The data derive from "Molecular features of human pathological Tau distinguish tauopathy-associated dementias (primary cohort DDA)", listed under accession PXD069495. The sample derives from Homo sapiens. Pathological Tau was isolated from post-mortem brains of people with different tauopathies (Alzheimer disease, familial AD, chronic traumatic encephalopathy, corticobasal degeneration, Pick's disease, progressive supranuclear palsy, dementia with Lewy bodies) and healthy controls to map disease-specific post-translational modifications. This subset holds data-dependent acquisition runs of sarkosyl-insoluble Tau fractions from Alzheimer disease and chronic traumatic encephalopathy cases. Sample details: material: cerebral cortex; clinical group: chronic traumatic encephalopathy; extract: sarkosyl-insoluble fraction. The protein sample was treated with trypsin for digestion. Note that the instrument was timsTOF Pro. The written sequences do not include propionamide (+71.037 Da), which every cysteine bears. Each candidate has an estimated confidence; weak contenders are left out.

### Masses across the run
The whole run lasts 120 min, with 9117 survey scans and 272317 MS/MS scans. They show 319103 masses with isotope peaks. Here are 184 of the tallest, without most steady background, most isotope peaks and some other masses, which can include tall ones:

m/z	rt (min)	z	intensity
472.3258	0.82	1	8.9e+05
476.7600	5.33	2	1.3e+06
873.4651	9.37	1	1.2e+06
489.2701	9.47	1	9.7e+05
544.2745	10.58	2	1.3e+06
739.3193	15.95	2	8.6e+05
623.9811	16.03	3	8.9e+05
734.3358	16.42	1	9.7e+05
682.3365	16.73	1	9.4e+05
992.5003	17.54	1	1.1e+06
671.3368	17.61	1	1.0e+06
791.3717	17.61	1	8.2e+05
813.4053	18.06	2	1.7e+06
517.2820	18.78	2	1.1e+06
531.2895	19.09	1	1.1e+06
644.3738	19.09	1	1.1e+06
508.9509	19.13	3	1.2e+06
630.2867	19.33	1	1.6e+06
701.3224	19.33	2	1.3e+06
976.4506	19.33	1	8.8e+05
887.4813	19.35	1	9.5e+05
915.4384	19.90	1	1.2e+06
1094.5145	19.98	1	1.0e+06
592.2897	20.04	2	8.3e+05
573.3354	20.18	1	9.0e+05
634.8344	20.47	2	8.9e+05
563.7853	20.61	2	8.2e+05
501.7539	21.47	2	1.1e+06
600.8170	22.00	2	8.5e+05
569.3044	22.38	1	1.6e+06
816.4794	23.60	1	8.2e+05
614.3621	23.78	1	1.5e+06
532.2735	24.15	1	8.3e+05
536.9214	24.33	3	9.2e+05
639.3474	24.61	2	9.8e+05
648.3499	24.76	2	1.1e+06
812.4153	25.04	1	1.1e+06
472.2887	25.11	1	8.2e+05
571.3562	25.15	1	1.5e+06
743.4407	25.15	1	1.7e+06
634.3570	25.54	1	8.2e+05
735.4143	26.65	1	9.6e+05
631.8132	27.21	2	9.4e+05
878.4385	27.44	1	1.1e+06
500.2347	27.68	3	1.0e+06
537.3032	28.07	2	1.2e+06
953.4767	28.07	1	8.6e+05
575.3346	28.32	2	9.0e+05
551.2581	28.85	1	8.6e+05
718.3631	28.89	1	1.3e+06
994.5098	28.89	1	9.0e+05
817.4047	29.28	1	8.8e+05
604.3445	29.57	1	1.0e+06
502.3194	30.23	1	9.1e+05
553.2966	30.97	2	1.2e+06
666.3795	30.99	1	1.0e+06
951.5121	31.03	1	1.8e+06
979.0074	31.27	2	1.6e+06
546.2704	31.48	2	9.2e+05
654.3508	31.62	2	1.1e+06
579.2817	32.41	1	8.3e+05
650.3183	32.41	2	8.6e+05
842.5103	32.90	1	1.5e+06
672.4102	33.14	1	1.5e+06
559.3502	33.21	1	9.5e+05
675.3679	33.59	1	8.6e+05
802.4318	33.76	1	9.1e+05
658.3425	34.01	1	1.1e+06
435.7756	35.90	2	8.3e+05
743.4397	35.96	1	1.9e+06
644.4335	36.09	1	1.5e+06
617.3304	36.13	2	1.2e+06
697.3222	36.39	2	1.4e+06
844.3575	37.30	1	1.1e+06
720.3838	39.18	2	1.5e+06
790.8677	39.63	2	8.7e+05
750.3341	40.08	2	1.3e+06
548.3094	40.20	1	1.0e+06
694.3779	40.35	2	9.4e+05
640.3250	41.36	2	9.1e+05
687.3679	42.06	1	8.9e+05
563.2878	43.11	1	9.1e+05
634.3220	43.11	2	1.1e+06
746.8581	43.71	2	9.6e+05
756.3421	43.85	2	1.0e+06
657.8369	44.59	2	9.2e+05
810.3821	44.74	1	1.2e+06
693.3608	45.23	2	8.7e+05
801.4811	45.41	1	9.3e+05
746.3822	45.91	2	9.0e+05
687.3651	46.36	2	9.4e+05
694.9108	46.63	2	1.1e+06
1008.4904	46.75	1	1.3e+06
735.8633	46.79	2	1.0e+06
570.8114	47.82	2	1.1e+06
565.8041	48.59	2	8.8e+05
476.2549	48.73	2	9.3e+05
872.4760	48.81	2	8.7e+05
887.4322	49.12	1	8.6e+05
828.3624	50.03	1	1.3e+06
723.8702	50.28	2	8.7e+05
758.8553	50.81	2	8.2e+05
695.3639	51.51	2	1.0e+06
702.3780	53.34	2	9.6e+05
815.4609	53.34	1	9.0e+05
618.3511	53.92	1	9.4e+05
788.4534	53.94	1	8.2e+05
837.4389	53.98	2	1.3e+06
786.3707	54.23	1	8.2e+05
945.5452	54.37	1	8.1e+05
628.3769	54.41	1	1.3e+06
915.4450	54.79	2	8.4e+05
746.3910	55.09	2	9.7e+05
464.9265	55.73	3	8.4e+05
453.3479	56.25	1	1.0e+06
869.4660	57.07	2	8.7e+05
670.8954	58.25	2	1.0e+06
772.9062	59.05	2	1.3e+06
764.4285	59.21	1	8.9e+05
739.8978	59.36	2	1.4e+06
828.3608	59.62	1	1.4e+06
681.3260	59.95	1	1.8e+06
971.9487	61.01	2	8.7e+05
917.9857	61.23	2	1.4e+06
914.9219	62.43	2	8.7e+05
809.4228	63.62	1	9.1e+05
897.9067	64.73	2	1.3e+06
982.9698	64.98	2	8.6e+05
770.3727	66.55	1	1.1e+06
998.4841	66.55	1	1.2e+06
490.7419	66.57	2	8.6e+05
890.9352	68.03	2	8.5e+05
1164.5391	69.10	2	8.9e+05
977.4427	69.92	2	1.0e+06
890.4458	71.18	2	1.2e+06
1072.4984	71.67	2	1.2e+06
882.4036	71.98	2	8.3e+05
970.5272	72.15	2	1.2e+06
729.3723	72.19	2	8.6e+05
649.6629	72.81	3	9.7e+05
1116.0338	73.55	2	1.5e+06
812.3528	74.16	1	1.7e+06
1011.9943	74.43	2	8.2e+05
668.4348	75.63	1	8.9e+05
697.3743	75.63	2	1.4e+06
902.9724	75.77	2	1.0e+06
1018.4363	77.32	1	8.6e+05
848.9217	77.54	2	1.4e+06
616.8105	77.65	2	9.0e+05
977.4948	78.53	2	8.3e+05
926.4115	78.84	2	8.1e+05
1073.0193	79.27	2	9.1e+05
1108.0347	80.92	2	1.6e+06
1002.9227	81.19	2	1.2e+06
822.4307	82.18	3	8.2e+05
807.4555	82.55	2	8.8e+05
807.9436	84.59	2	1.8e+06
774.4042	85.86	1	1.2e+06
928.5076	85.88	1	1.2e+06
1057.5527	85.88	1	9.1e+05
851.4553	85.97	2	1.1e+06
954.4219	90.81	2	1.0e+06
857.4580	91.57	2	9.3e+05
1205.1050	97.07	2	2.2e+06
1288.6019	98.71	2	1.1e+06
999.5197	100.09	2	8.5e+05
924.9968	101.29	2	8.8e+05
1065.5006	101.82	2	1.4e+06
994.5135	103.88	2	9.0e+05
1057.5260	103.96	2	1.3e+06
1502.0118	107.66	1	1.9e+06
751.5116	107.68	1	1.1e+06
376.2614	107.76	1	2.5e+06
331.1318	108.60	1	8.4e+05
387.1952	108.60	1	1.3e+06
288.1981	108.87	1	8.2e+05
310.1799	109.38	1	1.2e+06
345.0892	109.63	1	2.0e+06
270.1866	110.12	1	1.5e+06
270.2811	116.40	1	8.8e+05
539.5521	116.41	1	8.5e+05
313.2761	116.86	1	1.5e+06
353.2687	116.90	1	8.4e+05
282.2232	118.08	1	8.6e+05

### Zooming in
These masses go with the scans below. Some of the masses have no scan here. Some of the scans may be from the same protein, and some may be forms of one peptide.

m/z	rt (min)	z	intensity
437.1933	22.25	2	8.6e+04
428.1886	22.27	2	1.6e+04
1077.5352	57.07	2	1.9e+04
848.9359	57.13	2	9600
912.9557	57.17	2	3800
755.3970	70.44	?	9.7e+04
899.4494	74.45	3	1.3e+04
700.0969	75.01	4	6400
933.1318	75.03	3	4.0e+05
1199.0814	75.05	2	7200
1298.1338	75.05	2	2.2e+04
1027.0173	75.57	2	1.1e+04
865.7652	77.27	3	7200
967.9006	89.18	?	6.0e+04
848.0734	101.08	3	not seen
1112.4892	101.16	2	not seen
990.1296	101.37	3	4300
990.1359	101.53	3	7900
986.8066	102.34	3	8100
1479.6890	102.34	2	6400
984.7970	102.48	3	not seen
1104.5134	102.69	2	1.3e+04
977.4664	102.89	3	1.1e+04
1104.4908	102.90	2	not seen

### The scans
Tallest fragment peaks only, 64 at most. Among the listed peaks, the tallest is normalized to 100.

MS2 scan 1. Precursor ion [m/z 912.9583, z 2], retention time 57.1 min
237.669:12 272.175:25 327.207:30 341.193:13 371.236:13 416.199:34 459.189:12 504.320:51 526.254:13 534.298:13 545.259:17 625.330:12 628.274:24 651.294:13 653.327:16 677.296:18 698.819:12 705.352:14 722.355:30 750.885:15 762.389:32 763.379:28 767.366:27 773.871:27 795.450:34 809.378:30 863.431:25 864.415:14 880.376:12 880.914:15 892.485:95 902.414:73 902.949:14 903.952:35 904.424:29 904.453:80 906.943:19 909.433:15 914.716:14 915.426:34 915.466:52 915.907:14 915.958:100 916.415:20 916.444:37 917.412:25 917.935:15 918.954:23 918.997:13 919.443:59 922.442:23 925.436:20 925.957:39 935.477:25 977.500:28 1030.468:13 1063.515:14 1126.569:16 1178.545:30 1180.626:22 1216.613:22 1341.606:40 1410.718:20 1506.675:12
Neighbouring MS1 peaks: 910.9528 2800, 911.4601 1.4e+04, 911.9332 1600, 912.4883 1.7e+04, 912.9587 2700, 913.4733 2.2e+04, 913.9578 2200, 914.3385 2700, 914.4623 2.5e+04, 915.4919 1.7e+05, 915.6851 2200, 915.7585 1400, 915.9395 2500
Best hit: no confident match

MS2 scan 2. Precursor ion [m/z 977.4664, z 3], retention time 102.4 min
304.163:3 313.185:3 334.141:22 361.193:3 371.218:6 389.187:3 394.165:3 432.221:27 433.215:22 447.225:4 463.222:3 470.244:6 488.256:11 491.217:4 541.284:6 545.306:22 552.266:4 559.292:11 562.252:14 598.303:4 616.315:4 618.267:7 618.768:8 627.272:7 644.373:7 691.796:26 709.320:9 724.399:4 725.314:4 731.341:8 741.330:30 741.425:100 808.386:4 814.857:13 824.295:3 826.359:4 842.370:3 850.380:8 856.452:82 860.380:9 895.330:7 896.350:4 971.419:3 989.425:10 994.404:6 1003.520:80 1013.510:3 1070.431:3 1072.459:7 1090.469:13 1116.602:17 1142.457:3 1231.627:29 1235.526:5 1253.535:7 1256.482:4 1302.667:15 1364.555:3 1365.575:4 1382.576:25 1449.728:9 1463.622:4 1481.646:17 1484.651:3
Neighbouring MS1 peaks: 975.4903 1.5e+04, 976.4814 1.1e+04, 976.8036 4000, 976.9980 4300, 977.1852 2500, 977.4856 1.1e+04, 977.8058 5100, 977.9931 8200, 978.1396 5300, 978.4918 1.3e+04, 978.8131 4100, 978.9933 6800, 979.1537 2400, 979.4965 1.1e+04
Best hit: TVGMVAGDEETYEVFADLFDPVIQER, probability 99%
Assigned peaks: 304.163: y2, 334.141: internal-FAD, 361.193: a4, 371.218: y6++, 389.187: b4, 432.221: y3, 447.225: internal-EVFA, 470.244: b5-H2O, 488.256: b5, 541.284: b6-H2O, 545.306: y4, 559.292: b6, 598.303: b7-H2O, 616.315: b7, 644.373: y5, 724.399: y6-NH3, 731.341: b8, 741.425: y6, 842.370: b9-H2O, 856.452: y7, 860.380: b9, 971.419: b10-H2O, 989.425: b10, 1003.520: y8, 1072.459: b11-H2O, 1090.469: b11, 1116.602: y9, 1231.627: y10, 1235.526: b12-H2O, 1253.535: b12, 1302.667: y11, 1364.555: b13-H2O, 1382.576: b13, 1449.728: y12, 1463.622: b14-H2O, 1481.646: b14

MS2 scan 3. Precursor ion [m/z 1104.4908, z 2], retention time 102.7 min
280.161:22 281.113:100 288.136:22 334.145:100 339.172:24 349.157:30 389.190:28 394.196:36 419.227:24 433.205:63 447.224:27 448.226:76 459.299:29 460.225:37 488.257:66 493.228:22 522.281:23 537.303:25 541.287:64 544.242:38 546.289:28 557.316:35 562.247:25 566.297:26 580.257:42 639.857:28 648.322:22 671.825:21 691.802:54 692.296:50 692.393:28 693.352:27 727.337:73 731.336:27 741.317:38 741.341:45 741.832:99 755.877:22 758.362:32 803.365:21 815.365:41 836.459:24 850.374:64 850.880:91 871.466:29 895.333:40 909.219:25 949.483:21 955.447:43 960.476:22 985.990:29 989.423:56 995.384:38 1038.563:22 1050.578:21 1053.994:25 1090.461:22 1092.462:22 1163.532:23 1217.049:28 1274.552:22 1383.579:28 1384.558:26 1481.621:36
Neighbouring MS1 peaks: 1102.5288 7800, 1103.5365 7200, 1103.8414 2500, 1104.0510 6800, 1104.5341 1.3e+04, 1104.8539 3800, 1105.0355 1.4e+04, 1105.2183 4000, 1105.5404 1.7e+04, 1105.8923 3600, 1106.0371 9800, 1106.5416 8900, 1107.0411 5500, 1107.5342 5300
Relative to scan 2, this peptide measures about 722.41 Da lighter. Recurring here: scan 2's b4, b5, b8, b10, b11 and b14. Moved by the same mass: scan 2's y8 to 281.113 (y2 here), y9 to 394.196 (y3 here), y11 to 580.257 (y5 here).
Best hit: TVGMVAGDEETYEVFADLFD, probability 99%
Assigned peaks: 281.113: y2, 288.136: internal-VGM, 389.190: b4, 394.196: y3, 433.205: internal-VFAD, 447.224: internal-EVFA, 488.257: b5, 493.228: internal-TYEV, 541.287: b6-H2O, 562.247: y5-H2O, 580.257: y5, 727.337: y6, 731.336: b8, 955.447: y8, 989.423: b10, 1090.461: b11, 1481.621: b14

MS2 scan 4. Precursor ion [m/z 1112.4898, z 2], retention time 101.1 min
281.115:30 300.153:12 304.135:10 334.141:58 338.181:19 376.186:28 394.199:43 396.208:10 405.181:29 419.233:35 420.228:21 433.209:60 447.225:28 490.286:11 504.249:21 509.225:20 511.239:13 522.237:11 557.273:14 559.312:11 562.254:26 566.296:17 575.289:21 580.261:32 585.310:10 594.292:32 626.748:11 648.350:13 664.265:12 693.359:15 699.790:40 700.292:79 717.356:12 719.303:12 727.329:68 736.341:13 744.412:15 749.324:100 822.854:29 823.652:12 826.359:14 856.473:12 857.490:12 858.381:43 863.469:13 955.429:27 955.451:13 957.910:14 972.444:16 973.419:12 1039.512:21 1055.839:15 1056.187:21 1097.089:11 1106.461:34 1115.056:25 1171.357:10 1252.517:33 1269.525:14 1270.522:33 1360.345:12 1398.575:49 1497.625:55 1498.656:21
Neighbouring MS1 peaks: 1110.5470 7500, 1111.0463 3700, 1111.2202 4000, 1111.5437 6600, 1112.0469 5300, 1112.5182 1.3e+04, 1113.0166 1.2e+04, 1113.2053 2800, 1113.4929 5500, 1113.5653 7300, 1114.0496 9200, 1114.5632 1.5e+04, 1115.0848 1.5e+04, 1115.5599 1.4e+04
Relative to scan 3, this peptide measures about 16.00 Da heavier. Recurring here: that scan's y2, y3, y5, y6 and y8. Shifted by that mass: that scan's b4 to 405.181, b5 to 504.249, b11 to 1106.461, b14 to 1497.625.
Best hit: TVGM(+15.99)VAGDEETYEVFADLFD, probability 99%
Assigned peaks: 281.115: y2, 304.135: internal-VGM(+15.99), 334.141: internal-FAD, 376.186: y3-H2O, 394.199: y3, 405.181: b4, 433.209: internal-VFAD, 447.225: internal-EVFA, 504.249: b5, 509.225: y4, 557.273: b6-H2O, 562.254: y5-H2O, 575.289: b6, 580.261: y5, 727.329: y6, 858.381: b9-H2O, 955.451: y8, 1106.461: b11, 1269.525: b12, 1398.575: b13, 1497.625: b14

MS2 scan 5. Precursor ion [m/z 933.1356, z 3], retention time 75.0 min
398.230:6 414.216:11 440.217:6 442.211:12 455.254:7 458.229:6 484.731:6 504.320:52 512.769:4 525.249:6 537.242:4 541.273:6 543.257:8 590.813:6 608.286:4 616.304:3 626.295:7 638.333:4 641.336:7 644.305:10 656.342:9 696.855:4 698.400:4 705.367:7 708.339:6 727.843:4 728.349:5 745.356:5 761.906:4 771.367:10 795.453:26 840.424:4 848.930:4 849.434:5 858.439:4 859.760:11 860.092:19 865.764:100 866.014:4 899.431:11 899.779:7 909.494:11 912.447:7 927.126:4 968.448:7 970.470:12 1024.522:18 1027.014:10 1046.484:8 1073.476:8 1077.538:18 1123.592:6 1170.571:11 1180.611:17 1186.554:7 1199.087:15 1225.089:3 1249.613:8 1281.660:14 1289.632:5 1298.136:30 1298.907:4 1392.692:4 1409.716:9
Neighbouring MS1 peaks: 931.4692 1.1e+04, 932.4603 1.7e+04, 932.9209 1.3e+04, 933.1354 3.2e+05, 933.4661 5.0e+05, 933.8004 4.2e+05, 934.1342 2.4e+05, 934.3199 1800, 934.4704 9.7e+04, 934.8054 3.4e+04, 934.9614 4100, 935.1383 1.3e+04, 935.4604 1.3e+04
Best hit: TTPTGWTLDQCIQTGVDNPGHPFIK, probability 99%
Assigned peaks: 398.230: y7++, 440.217: b5-H2O, 442.211: internal-PTGW, 455.254: y8++, 458.229: b5, 504.320: y4, 512.769: y9++, 543.257: internal-PTGWT, 590.813: y11++, 626.295: b6-H2O, 641.336: y12++, 644.305: b6, 656.342: internal-PTGWTL, 696.855: y13-NH3++, 698.400: y6, 705.367: y13++, 745.356: b7, 761.906: y14++, 795.453: y7, 840.424: b8-H2O, 848.930: y15++, 849.434: y15++ isotope, 858.439: b8, 865.764: y23+++, 909.494: y8, 927.126: parent-H2O+++, 970.470: y17++, 1024.522: y9, 1027.014: y18++, 1077.538: y19++, 1123.592: y10, 1170.571: y20++, 1180.611: y11, 1199.087: y21++, 1249.613: y22++, 1281.660: y12, 1289.632: y23-NH3++, 1298.136: y23++, 1392.692: y13-NH3, 1409.716: y13

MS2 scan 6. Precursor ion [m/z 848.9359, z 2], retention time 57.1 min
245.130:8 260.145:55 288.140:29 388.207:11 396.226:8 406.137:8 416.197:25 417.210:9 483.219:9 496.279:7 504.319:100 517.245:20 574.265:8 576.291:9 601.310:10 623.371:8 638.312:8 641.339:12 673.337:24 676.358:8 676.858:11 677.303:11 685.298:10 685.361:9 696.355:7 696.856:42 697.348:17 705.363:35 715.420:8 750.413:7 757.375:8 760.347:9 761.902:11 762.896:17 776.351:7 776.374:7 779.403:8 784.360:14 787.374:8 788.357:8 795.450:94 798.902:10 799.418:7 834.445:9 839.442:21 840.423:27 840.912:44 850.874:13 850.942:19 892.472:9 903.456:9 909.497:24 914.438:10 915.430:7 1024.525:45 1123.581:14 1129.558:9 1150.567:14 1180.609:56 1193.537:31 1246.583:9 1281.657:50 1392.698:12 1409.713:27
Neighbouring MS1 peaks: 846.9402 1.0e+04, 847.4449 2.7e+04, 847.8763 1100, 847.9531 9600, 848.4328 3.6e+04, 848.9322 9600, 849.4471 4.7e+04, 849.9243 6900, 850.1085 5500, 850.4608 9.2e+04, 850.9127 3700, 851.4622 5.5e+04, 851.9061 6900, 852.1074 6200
Compared with scan 5, the neutral mass is about 1100.53 Da lighter. Recurring here: scan 5's y9, y10, y11, y12, y12++, y13, y13++ and y14++.
Best hit: CIQTGVDNPGHPFIK, probability 99%
Assigned peaks: 245.130: internal-PF, 260.145: a2, 288.140: b2, 388.207: a3, 416.197: b3, 504.319: y4, 517.245: b4, 574.265: b5, 641.339: y12++, 673.337: b6, 696.355: y13-H2O++, 696.856: y13-NH3++, 705.363: y13++, 761.902: y14++, 788.357: b7, 795.450: y7, 840.423: parent-NH3++, 892.472: y8-NH3, 909.497: y8, 1024.525: y9, 1123.581: y10, 1180.609: y11, 1193.537: b11, 1281.657: y12, 1392.698: y13-NH3, 1409.713: y13

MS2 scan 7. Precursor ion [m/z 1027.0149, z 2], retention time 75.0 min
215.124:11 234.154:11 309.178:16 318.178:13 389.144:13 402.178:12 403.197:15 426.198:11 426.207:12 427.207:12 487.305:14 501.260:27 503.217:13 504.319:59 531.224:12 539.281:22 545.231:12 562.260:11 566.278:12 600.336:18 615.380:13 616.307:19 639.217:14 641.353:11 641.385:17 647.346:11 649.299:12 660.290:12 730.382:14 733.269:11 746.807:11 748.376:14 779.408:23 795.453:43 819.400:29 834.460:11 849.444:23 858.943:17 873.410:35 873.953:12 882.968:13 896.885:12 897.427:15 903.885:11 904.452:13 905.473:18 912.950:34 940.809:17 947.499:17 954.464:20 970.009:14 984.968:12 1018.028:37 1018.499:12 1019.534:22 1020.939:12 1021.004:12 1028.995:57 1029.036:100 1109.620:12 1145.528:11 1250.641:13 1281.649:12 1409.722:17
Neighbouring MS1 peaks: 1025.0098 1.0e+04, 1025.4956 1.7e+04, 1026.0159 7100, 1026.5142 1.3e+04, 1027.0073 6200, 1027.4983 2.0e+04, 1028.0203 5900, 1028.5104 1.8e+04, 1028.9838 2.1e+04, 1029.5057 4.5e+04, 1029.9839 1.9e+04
Compared with scan 6, the neutral mass is about 356.16 Da heavier. The peaks in common include scan 6's y4, y7, y12 and y13. Shifted by that mass: scan 6's b4 to 873.410 (b7 here).
Best hit: LDQCIQTGVDNPGHPFIK, probability 99%
Assigned peaks: 426.198: internal-VDNP, 504.319: y4, 531.224: b4, 641.385: y5, 795.453: y7, 873.410: b7, 897.427: b16++, 904.452: y16-NH3++, 912.950: y16++, 1018.499: parent-NH3++, 1281.649: y12, 1409.722: y13

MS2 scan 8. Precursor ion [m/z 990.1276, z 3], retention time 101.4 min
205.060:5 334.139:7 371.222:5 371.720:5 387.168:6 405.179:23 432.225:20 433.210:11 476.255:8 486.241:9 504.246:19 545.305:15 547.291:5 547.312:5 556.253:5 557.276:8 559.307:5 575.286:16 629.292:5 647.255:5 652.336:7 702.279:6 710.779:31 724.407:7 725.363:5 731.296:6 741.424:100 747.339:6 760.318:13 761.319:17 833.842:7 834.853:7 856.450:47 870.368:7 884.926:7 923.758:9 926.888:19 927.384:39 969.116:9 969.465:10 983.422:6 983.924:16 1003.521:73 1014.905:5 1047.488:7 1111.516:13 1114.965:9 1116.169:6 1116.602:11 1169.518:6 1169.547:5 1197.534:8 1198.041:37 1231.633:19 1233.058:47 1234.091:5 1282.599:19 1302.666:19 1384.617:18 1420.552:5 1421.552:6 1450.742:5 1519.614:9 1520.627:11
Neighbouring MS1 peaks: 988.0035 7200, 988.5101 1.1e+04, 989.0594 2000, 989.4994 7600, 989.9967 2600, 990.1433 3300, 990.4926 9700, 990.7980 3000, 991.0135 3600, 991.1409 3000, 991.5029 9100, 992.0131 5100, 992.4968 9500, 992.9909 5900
Against scan 2, the neutral mass is about 37.98 Da heavier. The peaks in common include that scan's y4, y6, y6++, y7, y8, y9, y10 and y11. Shifted by that mass: scan 2's b13 to 1420.552, b14 to 1519.614.
Best hit: TVGM(+15.99)VAGDEETYEVFADLFDPVIQER with a sodium ion in place of a proton (+21.982 Da) (unlocalised), probability 90%
Assigned peaks: 334.139: internal-FAD, 371.222: y6++, 387.168: b4-H2O, 405.179: b4, 432.225: y3, 433.210: internal-VFAD, 476.255: a5, 486.241: b5-H2O, 504.246: b5, 545.305: y4, 547.291: a6, 557.276: b6-H2O, 575.286: b6, 724.407: y6-NH3, 725.363: y12++, 741.424: y6, 747.339: b8, 856.450: y7, 1003.521: y8, 1111.516: y18++, 1116.602: y9, 1197.534: y20++, 1231.633: y10, 1233.058: y21++, 1282.599: y22++, 1302.666: y11, 1384.617: y24++, 1420.552: b13, 1421.552: b13 isotope, 1519.614: b14, 1520.627: b14 isotope

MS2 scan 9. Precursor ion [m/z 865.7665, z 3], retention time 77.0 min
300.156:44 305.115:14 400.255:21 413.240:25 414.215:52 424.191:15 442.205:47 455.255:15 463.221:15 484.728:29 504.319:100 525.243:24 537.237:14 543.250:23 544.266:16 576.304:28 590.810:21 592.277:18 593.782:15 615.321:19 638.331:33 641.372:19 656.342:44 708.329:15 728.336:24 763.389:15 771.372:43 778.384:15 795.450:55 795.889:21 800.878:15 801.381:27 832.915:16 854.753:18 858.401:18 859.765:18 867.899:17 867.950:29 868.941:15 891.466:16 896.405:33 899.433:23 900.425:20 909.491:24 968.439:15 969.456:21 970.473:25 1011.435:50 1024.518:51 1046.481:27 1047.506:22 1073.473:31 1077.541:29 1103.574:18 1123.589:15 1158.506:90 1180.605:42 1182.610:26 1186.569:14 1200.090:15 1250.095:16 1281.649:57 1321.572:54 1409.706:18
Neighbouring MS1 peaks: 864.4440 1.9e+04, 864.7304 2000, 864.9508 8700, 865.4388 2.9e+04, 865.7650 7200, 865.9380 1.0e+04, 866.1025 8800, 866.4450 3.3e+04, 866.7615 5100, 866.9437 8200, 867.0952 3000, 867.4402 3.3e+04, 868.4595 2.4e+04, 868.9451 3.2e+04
Compared with scan 5, this peptide measures about 202.11 Da lighter. Recurring here: that scan's y9, y10, y11, y11++, y12, y13, y17++ and y19++. Shifted by that mass: that scan's b6 to 442.205 (b4 here), b7 to 543.250 (b5 here), b8 to 656.342 (b6 here).
Best hit: PTGWTLDQCIQTGVDNPGHPFIK, probability 99%
Assigned peaks: 414.215: a4, 424.191: b4-H2O, 442.205: b4, 455.255: y8++, 504.319: y4, 525.243: b5-H2O, 543.250: b5, 590.810: y11++, 638.331: b6-H2O, 641.372: y5, 656.342: b6, 771.372: b7, 795.450: y7, 859.765: parent-H2O+++, 899.433: b8, 909.491: y8, 970.473: y17++, 1024.518: y9, 1046.481: b19++, 1073.473: b9, 1077.541: y19++, 1123.589: y10, 1180.605: y11, 1186.569: b10, 1281.649: y12, 1409.706: y13

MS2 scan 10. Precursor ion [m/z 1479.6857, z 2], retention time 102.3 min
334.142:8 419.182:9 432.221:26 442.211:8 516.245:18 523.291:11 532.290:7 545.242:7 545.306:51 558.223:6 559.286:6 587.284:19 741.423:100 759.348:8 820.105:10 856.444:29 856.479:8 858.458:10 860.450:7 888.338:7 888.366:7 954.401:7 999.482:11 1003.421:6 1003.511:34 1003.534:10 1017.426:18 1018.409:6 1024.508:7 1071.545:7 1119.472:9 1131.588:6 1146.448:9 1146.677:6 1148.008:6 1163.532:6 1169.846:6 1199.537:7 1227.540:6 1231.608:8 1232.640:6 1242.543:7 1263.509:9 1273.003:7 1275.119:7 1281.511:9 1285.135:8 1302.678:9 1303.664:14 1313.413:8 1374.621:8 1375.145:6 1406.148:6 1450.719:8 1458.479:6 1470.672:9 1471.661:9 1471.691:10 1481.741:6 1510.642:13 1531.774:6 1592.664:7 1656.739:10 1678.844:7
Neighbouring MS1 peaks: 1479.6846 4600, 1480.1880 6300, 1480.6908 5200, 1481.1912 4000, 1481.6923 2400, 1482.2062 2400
Against scan 2, this peptide measures about 27.98 Da heavier. Shared peaks include scan 2's y3, y4, y6, y7, y8, y10 and y11. Moved by the same mass: scan 2's b5 to 516.245, b6 to 587.284, b9 to 888.366, b10 to 1017.426, b12 to 1281.511.
Best hit: (+27.99)-TVGMVAGDEETYEVFADLFDPVIQER, probability 80%
Assigned peaks: 432.221: y3, 516.245: b5, 545.306: y4, 559.286: a6, 587.284: b6, 741.423: y6, 759.348: b8, 856.444: y7, 888.366: b9, 1003.511: y8, 1017.426: b10, 1231.608: y10, 1263.509: b12-H2O, 1281.511: b12, 1302.678: y11, 1406.148: y25-H2O++, 1470.672: parent-H2O++, 1531.774: y13-NH3, 1656.739: b15

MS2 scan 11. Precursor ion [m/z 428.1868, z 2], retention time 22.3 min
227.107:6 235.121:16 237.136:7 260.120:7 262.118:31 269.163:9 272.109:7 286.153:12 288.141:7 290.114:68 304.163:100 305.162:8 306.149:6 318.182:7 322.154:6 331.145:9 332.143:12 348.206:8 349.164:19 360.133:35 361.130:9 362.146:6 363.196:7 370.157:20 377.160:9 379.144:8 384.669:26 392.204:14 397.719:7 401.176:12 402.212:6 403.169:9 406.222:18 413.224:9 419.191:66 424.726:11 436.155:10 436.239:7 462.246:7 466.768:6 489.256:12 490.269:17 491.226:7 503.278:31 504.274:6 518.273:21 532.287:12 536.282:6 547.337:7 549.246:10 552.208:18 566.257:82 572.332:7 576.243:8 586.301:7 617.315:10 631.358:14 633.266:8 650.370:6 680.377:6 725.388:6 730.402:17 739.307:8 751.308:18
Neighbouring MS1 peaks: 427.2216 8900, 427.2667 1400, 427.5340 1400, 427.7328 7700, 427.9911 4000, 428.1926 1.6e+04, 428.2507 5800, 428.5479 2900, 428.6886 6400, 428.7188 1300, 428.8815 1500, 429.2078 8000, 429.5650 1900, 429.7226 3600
Best hit: S(-18.01)GYFDER, probability 70%
Assigned peaks: 262.118: a3, 286.153: y2-H2O, 290.114: b3, 304.163: y2, 384.669: y6-H2O++, 401.176: y3-H2O, 419.191: y3, 552.208: b5, 566.257: y4

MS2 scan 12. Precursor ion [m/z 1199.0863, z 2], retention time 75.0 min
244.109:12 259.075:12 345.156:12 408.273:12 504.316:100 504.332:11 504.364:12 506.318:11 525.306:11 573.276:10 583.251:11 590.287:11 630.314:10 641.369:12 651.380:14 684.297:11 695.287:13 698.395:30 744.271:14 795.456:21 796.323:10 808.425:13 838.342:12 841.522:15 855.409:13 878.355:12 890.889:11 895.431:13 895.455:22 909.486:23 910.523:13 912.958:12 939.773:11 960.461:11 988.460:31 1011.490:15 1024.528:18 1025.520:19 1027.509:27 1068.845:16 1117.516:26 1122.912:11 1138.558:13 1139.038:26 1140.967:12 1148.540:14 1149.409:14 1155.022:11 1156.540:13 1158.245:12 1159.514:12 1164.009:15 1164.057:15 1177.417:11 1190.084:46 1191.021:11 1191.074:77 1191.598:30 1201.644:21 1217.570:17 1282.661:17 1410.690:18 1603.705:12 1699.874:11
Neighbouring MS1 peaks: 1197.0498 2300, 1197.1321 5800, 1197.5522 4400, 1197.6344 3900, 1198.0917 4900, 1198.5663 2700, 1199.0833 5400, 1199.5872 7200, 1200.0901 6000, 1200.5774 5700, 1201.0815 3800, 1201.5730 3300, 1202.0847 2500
Against scan 9, the neutral mass is about 198.12 Da lighter. Shared peaks include scan 9's y4, y5, y7, y8 and y9. Shifted by that mass: that scan's b10 to 988.460 (b8 here).
Best hit: GWTLDQCIQTGVDNPGHPFIK, probability 99%
Assigned peaks: 244.109: b2, 345.156: b3, 504.316: y4, 573.276: b5, 641.369: y5, 684.297: b6-NH3, 698.395: y6, 795.456: y7, 909.486: y8, 912.958: y16++, 960.461: a8, 988.460: b8, 1024.528: y9, 1117.516: b20-NH3++, 1190.084: parent-H2O++, 1217.570: b10

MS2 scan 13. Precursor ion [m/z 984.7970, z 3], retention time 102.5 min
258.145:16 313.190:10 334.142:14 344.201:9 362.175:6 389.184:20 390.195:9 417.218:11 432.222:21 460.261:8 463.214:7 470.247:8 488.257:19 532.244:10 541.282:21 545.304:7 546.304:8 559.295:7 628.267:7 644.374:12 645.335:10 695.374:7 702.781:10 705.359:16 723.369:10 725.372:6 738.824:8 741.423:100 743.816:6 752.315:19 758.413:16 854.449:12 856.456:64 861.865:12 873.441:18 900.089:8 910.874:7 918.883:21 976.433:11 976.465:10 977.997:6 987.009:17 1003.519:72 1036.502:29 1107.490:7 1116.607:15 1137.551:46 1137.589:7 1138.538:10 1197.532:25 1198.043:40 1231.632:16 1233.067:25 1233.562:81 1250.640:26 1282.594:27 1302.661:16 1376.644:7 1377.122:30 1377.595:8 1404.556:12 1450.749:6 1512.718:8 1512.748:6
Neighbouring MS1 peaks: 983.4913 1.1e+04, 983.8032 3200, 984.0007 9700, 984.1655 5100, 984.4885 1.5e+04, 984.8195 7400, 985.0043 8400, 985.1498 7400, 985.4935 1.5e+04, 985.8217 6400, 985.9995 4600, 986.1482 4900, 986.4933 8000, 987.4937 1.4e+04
Against scan 8, this peptide measures about 15.99 Da lighter. Shared peaks include scan 8's y8, y9, y10, y11, y12++, y20++, y21++ and y22++. Shifted by that mass, divided by the ion's charge: scan 8's b4 to 389.184, b5 to 488.257, b6 to 559.295, b13 to 1404.556, y24++ to 1376.644.
Best hit: TVGMVAGDEETYEVFADLFDPVIQER, carrying a sodium ion in place of a proton (+21.982 Da) at an undetermined site, probability 90%
Assigned peaks: 258.145: b3, 334.142: internal-FAD, 389.184: b4, 432.222: y3, 460.261: a5, 470.247: b5-H2O, 488.257: b5, 541.282: b6-H2O, 545.304: y4, 559.295: b6, 644.374: y5, 725.372: y12++, 741.423: y6, 856.456: y7, 1003.519: y8, 1116.607: y9, 1197.532: y20++, 1198.043: y20++ isotope, 1231.632: y10, 1233.067: y21++, 1282.594: y22++, 1302.661: y11, 1376.644: y24++, 1404.556: b13

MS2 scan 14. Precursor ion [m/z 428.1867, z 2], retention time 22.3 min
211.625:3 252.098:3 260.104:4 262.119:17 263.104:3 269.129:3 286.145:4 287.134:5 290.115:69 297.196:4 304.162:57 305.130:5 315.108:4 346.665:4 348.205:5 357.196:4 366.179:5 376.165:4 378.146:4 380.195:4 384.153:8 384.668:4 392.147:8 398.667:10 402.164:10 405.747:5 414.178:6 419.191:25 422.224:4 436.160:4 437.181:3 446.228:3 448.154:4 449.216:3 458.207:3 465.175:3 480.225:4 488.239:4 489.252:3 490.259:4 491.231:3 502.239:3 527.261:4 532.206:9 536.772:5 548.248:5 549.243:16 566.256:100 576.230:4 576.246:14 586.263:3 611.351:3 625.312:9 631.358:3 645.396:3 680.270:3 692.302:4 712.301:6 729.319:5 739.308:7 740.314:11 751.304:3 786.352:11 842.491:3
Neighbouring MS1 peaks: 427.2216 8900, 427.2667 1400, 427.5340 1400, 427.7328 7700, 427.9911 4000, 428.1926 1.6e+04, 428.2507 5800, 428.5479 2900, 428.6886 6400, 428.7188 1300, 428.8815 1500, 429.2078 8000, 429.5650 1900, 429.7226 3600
Best hit: S(-18.01)GYFDER, probability 85%
Assigned peaks: 262.119: a3, 263.104: internal-FD, 287.134: y2-NH3, 290.115: b3, 304.162: y2, 384.668: y6-H2O++, 392.147: internal-FDE, 402.164: y3-NH3, 419.191: y3, 437.181: b4, 548.248: y4-H2O, 566.256: y4, 712.301: y5-NH3, 729.319: y5, 786.352: y6

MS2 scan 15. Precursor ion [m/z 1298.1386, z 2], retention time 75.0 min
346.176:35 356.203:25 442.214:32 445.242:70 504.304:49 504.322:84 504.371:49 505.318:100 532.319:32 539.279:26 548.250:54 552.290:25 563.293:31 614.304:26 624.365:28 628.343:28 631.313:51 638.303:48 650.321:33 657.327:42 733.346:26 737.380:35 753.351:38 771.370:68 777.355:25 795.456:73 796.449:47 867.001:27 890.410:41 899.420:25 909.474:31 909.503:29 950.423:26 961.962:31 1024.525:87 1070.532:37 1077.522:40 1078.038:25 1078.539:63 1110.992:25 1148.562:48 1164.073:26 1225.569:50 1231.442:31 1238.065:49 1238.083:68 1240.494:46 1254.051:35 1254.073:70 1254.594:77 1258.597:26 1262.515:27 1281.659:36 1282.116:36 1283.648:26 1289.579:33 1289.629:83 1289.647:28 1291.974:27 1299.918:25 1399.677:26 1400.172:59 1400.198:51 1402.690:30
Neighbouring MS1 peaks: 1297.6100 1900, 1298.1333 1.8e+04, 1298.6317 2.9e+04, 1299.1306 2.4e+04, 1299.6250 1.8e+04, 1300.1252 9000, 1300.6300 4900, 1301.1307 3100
The same neutral mass as scan 9, in a different charge state, but 2 min earlier. Recurring here: scan 9's b7, b8, y4, y7, y8, y9, y12 and y19++.
Best hit: PTGWTLDQCIQTGVDNPGHPFIK, probability 90%
Assigned peaks: 442.214: b4, 504.322: y4, 753.351: b7-H2O, 771.370: b7, 795.456: y7, 899.420: b8, 909.503: y8, 961.962: y17-NH3++, 1024.525: y9, 1077.522: y19++, 1281.659: y12, 1289.629: parent-NH3++

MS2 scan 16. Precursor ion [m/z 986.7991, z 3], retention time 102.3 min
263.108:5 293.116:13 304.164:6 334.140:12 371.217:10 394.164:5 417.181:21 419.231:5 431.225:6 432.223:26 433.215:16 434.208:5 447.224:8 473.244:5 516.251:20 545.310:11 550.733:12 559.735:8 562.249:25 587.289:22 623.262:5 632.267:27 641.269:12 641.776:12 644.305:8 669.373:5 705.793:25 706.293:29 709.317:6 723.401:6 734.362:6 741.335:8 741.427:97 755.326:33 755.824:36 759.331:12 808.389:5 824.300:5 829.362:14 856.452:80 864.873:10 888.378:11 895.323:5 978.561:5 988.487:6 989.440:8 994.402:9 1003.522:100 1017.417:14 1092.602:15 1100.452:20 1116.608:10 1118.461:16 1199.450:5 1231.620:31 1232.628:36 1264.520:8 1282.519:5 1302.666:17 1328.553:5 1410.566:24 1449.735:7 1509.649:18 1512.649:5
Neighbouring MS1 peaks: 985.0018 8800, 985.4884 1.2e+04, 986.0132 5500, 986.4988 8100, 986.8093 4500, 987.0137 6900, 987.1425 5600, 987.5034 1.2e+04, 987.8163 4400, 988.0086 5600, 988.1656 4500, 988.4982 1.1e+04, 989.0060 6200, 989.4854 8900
Against scan 2, this peptide measures about 28.00 Da heavier. Recurring here: scan 2's y6, y6++, y7, y8, y9, y10, y11 and y12. Moved by the same mass: that scan's b4 to 417.181, b5 to 516.251, b6 to 587.289, b7 to 644.305, b8 to 759.331.
Best hit: (+27.99)-TVGMVAGDEETYEVFADLFDPVIQER, probability 75%; T(+27.99)VGMVAGDEETYEVFADLFDPVIQER, probability 10%
The site of the modification is ambiguous.
Assigned peaks, assuming the first: 293.116: internal-YE, 304.164: y2, 334.140: internal-FAD, 371.217: y6++, 394.164: internal-ETY, 417.181: b4, 432.223: y3, 447.224: internal-EVFA, 516.251: b5, 545.310: y4, 587.289: b6, 644.305: b7, 723.401: y6-H2O, 741.335: b8-H2O, 741.427: y6, 759.331: b8, 856.452: y7, 888.378: b9, 1003.522: y8, 1017.417: b10, 1100.452: b11-H2O, 1116.608: y9, 1118.461: b11, 1231.620: y10, 1232.628: y10 isotope, 1302.666: y11, 1410.566: b13, 1449.735: y12, 1509.649: b14

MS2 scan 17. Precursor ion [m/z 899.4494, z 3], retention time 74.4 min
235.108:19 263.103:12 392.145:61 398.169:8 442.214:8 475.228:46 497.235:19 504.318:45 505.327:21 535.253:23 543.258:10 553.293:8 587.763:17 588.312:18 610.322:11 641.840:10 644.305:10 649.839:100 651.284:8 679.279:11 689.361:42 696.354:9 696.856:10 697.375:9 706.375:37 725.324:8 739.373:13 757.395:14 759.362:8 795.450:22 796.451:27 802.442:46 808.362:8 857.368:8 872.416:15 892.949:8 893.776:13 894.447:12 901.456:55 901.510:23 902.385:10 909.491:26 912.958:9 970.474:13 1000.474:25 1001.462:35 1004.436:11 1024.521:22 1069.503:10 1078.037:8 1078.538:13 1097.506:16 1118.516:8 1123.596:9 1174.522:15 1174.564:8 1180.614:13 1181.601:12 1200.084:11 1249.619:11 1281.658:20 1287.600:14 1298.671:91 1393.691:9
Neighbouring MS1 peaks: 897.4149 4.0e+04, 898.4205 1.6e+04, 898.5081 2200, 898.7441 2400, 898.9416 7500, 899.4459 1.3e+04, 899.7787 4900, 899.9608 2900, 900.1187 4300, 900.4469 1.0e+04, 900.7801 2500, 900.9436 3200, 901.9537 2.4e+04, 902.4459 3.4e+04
Relative to scan 9, the neutral mass is about 101.05 Da heavier. Shared peaks include that scan's y4, y7, y8, y9, y10, y11, y12 and y17++. Shifted by that mass: scan 9's b4 to 543.258 (b5 here), b5 to 644.305 (b6 here), b6 to 757.395 (b7 here), b7 to 872.416 (b8 here), b8 to 1000.474 (b9 here).
Best hit: TPTGWTLDQCIQTGVDNPGHPFIK, probability 95%
Assigned peaks: 504.318: y4, 543.258: b5, 553.293: y10-H2O++, 644.305: b6, 696.354: y13-H2O++, 696.856: y13-NH3++, 739.373: b7-H2O, 757.395: b7, 795.450: y7, 872.416: b8, 893.776: parent-NH3+++, 909.491: y8, 912.958: y16++, 970.474: y17++, 1000.474: b9, 1024.521: y9, 1123.596: y10, 1174.522: b10, 1180.614: y11, 1249.619: y22++, 1281.658: y12, 1287.600: b11

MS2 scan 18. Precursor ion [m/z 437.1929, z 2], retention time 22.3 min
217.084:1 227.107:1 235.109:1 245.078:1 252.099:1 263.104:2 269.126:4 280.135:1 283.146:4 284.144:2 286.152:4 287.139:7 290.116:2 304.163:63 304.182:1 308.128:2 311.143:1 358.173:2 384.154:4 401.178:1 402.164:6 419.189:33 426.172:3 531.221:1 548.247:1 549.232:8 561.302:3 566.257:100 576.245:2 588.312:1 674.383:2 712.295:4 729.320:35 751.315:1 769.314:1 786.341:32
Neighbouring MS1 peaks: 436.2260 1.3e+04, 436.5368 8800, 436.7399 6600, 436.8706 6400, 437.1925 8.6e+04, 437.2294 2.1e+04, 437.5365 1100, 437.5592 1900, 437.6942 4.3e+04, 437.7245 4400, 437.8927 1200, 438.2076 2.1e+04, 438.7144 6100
Compared with scan 14, this peptide measures about 18.01 Da heavier. Shared peaks include scan 14's y2, y3, y4, y5 and y6. Moved by the same mass: scan 14's b3 to 308.128.
Best hit: SGYFDER, probability 99%
Assigned peaks: 217.084: internal-DE-CO, 235.109: internal-FD-CO, 245.078: internal-DE, 263.104: internal-FD, 280.135: a3, 286.152: y2-H2O, 287.139: y2-NH3, 290.116: b3-H2O, 304.163: y2, 308.128: b3, 401.178: y3-H2O, 402.164: y3-NH3, 419.189: y3, 548.247: y4-H2O, 549.232: y4-NH3, 566.257: y4, 712.295: y5-NH3, 729.320: y5, 769.314: y6-NH3, 786.341: y6

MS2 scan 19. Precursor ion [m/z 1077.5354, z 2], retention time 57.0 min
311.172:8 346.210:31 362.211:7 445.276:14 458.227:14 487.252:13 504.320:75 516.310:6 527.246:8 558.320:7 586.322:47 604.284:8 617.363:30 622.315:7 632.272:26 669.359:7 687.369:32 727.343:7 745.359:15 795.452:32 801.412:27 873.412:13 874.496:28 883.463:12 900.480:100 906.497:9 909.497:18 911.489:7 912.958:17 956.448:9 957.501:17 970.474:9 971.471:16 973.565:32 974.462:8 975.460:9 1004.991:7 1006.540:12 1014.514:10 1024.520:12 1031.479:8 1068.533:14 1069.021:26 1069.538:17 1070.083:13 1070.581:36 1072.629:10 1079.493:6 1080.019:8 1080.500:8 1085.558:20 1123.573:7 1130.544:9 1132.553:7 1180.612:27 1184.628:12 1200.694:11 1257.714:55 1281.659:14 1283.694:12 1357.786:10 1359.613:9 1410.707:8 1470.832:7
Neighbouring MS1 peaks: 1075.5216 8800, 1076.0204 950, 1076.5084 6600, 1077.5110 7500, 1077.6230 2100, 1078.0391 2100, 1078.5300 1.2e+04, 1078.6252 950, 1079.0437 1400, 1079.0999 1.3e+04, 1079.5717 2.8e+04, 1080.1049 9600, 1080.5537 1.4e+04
Against scan 7, the neutral mass is about 101.04 Da heavier. The peaks in common include that scan's y4, y7, y12 and y16++. Shifted by that mass: scan 7's b4 to 632.272 (b5 here), b7 to 974.462 (b8 here).
Best hit: TLDQCIQTGVDNPGHPFIK, probability 99%
Assigned peaks: 458.227: b4, 504.320: y4, 632.272: b5, 727.343: b6-H2O, 745.359: b6, 795.452: y7, 873.412: b7, 909.497: y8, 912.958: y16++, 956.448: b8-H2O, 970.474: y17++, 974.462: b8, 975.460: b8 isotope, 1024.520: y9, 1031.479: b9, 1068.533: parent-H2O++, 1069.021: parent-NH3++, 1123.573: y10, 1130.544: b10, 1180.612: y11, 1281.659: y12, 1359.613: b12

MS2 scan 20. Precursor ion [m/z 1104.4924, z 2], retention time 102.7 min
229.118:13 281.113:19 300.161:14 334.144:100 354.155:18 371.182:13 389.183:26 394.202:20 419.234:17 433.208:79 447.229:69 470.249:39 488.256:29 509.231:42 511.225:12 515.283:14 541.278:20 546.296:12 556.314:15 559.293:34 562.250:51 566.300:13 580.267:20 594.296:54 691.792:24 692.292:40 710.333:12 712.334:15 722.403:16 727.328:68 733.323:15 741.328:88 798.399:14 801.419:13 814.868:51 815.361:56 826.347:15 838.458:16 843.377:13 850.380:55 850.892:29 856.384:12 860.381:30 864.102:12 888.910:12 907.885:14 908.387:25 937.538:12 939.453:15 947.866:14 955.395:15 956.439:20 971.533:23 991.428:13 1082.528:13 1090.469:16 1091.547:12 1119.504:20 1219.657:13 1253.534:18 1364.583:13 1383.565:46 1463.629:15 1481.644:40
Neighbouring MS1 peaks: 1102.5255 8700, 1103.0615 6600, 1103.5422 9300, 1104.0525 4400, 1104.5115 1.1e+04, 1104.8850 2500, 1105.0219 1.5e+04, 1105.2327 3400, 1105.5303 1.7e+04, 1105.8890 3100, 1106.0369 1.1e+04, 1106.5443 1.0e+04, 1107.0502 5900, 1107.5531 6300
Same precursor as scan 3 and at about the same time. The peaks in common include that scan's b4, b5, b11, b14, y2, y3, y5 and y6.
Best hit: TVGMVAGDEETYEVFADLFD, probability 99%
Assigned peaks: 281.113: y2, 371.182: b4-H2O, 389.183: b4, 394.202: y3, 433.208: internal-VFAD, 470.249: b5-H2O, 488.256: b5, 509.231: y4, 541.278: b6-H2O, 559.293: b6, 562.250: y5-H2O, 580.267: y5, 727.328: y6, 860.381: b9, 1090.469: b11, 1253.534: b12, 1364.583: b13-H2O, 1463.629: b14-H2O, 1481.644: b14

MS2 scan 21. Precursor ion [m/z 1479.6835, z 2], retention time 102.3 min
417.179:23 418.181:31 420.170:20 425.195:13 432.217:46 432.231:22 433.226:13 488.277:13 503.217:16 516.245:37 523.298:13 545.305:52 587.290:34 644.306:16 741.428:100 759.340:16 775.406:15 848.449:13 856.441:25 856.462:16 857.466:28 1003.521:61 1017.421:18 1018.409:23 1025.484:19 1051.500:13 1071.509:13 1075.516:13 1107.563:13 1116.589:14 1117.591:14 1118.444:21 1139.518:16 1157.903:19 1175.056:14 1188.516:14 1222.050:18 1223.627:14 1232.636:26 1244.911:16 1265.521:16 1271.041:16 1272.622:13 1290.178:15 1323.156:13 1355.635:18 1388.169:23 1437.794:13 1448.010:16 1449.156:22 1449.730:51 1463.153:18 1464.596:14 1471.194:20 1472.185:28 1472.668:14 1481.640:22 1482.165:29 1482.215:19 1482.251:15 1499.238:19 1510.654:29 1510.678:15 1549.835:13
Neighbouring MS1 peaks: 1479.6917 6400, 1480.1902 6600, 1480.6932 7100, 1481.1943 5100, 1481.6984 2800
Compared with scan 2, this peptide measures about 27.98 Da heavier. The peaks in common include scan 2's y3, y4, y6, y7, y8, y9 and y12. Shifted by that mass: that scan's b10 to 1017.421.
Best hit: (+27.99)-TVGMVAGDEETYEVFADLFDPVIQER, probability 90%
Assigned peaks: 417.179: b4, 432.217: y3, 516.245: b5, 545.305: y4, 587.290: b6, 644.306: b7, 741.428: y6, 759.340: b8, 856.462: y7, 1003.521: y8, 1017.421: b10, 1116.589: y9, 1117.591: y9 isotope, 1222.050: y21++, 1449.730: y12, 1471.194: parent-NH3++

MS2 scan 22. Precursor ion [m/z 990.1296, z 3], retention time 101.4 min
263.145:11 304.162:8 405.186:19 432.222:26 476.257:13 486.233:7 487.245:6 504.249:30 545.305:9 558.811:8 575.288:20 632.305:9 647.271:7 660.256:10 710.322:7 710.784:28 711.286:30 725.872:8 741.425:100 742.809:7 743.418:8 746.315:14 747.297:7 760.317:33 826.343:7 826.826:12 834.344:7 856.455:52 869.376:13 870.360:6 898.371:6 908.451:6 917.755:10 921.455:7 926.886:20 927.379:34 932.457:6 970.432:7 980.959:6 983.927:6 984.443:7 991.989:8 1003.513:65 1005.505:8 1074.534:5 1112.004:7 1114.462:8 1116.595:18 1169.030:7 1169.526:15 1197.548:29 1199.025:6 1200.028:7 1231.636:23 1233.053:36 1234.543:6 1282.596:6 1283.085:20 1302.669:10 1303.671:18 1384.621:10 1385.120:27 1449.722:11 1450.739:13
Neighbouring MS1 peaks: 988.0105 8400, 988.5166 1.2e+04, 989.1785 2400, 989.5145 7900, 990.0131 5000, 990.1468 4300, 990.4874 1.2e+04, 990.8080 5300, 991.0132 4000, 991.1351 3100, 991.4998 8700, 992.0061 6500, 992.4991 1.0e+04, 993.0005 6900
Same precursor as scan 8 and at about the same time. The peaks in common include scan 8's y8, y9, y10, y11, y20++, y21++, y22++ and y24++.
Best hit: TVGM(+15.99)VAGDEETYEVFADLFDPVIQER + a sodium ion in place of a proton (+21.982 Da) (site open), probability 90%
Assigned peaks: 304.162: y2, 405.186: b4, 432.222: y3, 476.257: a5, 486.233: b5-H2O, 504.249: b5, 545.305: y4, 558.811: y9++, 575.288: b6, 632.305: b7, 741.425: y6, 856.455: y7, 870.360: a9, 898.371: b9, 984.443: parent-NH3+++, 1003.513: y8, 1116.595: y9, 1169.030: y19++, 1169.526: y19++ isotope, 1197.548: y20++, 1231.636: y10, 1233.053: y21++, 1282.596: y22++, 1302.669: y11, 1384.621: y24++, 1385.120: y24++ isotope, 1449.722: y12

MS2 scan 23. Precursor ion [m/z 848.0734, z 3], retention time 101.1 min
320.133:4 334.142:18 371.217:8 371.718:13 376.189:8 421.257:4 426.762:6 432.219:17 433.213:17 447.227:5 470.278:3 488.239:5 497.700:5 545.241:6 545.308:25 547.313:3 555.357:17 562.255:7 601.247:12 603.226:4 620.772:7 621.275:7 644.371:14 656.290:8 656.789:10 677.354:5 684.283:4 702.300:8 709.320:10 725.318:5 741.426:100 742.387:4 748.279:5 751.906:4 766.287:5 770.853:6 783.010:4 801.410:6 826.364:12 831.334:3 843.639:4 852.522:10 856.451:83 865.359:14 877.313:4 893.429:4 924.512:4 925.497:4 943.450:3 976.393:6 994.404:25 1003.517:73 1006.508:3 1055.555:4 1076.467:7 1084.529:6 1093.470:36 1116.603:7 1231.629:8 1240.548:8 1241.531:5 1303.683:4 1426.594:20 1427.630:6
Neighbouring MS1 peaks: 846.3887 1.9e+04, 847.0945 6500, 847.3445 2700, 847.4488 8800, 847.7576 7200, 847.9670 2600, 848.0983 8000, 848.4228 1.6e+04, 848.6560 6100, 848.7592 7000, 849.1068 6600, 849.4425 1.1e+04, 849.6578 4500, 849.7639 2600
Against scan 2, the neutral mass is about 388.18 Da lighter. The peaks in common include that scan's y4, y5, y6, y6++, y7, y8, y9 and y10. Shifted by that mass: that scan's b10 to 601.247 (b6 here), b11 to 702.300 (b7 here), b12 to 865.359 (b8 here), b13 to 994.404 (b9 here), b14 to 1093.470 (b10 here).
Best hit: VAGDEETYEVFADLFDPVIQER, probability 99%
Assigned peaks: 334.142: internal-FAD, 371.217: y6++, 376.189: internal-EVF, 432.219: y3, 447.227: internal-EVFA, 545.308: y4, 601.247: b6, 644.371: y5, 684.283: b7-H2O, 702.300: b7, 741.426: y6, 856.451: y7, 865.359: b8, 976.393: b9-H2O, 994.404: b9, 1003.517: y8, 1093.470: b10, 1116.603: y9, 1231.629: y10, 1240.548: b11, 1426.594: b13

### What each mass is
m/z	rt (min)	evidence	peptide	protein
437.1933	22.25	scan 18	SGYFDER	CKMT1A
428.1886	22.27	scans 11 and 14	S(-18.01)GYFDER	CKMT1A
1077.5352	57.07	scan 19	TLDQCIQTGVDNPGHPFIK	CKMT1A (or a close relative)
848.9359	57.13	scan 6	CIQTGVDNPGHPFIK	CKMT1A (or a close relative)
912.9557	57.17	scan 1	unknown	-
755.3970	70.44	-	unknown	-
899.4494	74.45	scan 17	TPTGWTLDQCIQTGVDNPGHPFIK	CKMT1A
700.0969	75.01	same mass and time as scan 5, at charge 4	TTPTGWTLDQCIQTGVDNPGHPFIK	CKMT1A
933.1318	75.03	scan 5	TTPTGWTLDQCIQTGVDNPGHPFIK	CKMT1A
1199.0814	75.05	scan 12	GWTLDQCIQTGVDNPGHPFIK	CKMT1A
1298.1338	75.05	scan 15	PTGWTLDQCIQTGVDNPGHPFIK	CKMT1A
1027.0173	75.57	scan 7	LDQCIQTGVDNPGHPFIK	CKMT1A (or a close relative)
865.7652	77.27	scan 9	PTGWTLDQCIQTGVDNPGHPFIK	CKMT1A
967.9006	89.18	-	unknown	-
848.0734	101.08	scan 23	VAGDEETYEVFADLFDPVIQER	CKMT1A
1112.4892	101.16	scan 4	TVGM(+15.99)VAGDEETYEVFADLFD	CKMT1A
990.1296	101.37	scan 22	TVGM(+15.99)VAGDEETYEVFADLFDPVIQER and a sodium ion in place of a proton (+21.982 Da), position not fixed by the fragments	CKMT1A
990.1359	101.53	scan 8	TVGM(+15.99)VAGDEETYEVFADLFDPVIQER plus a sodium ion in place of a proton (+21.982 Da), site not determined	CKMT1A
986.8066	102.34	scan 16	(+27.99)-TVGMVAGDEETYEVFADLFDPVIQER (uncertain)	CKMT1A, if the peptide is right
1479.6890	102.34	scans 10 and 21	(+27.99)-TVGMVAGDEETYEVFADLFDPVIQER	CKMT1A
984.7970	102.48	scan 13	TVGMVAGDEETYEVFADLFDPVIQER + a sodium ion in place of a proton (+21.982 Da) (site open)	CKMT1A
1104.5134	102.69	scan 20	TVGMVAGDEETYEVFADLFD	CKMT1A
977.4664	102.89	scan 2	TVGMVAGDEETYEVFADLFDPVIQER	CKMT1A
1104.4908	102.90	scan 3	TVGMVAGDEETYEVFADLFD	CKMT1A

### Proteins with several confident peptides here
- Scans 2, 3, 4, 5, 6, 7, 8, 9, 12, 13, 14, 15, 17, 18, 19, 20, 21, 22 and 23: 11 peptides of Creatine kinase U-type, mitochondrial (CKMT1A, P12532). These scans cover residues 79-129 and 151-157 of its 417 residues. 3 of the peptides could also come from a close relative. Scans 10, 11 and 16 may belong here too.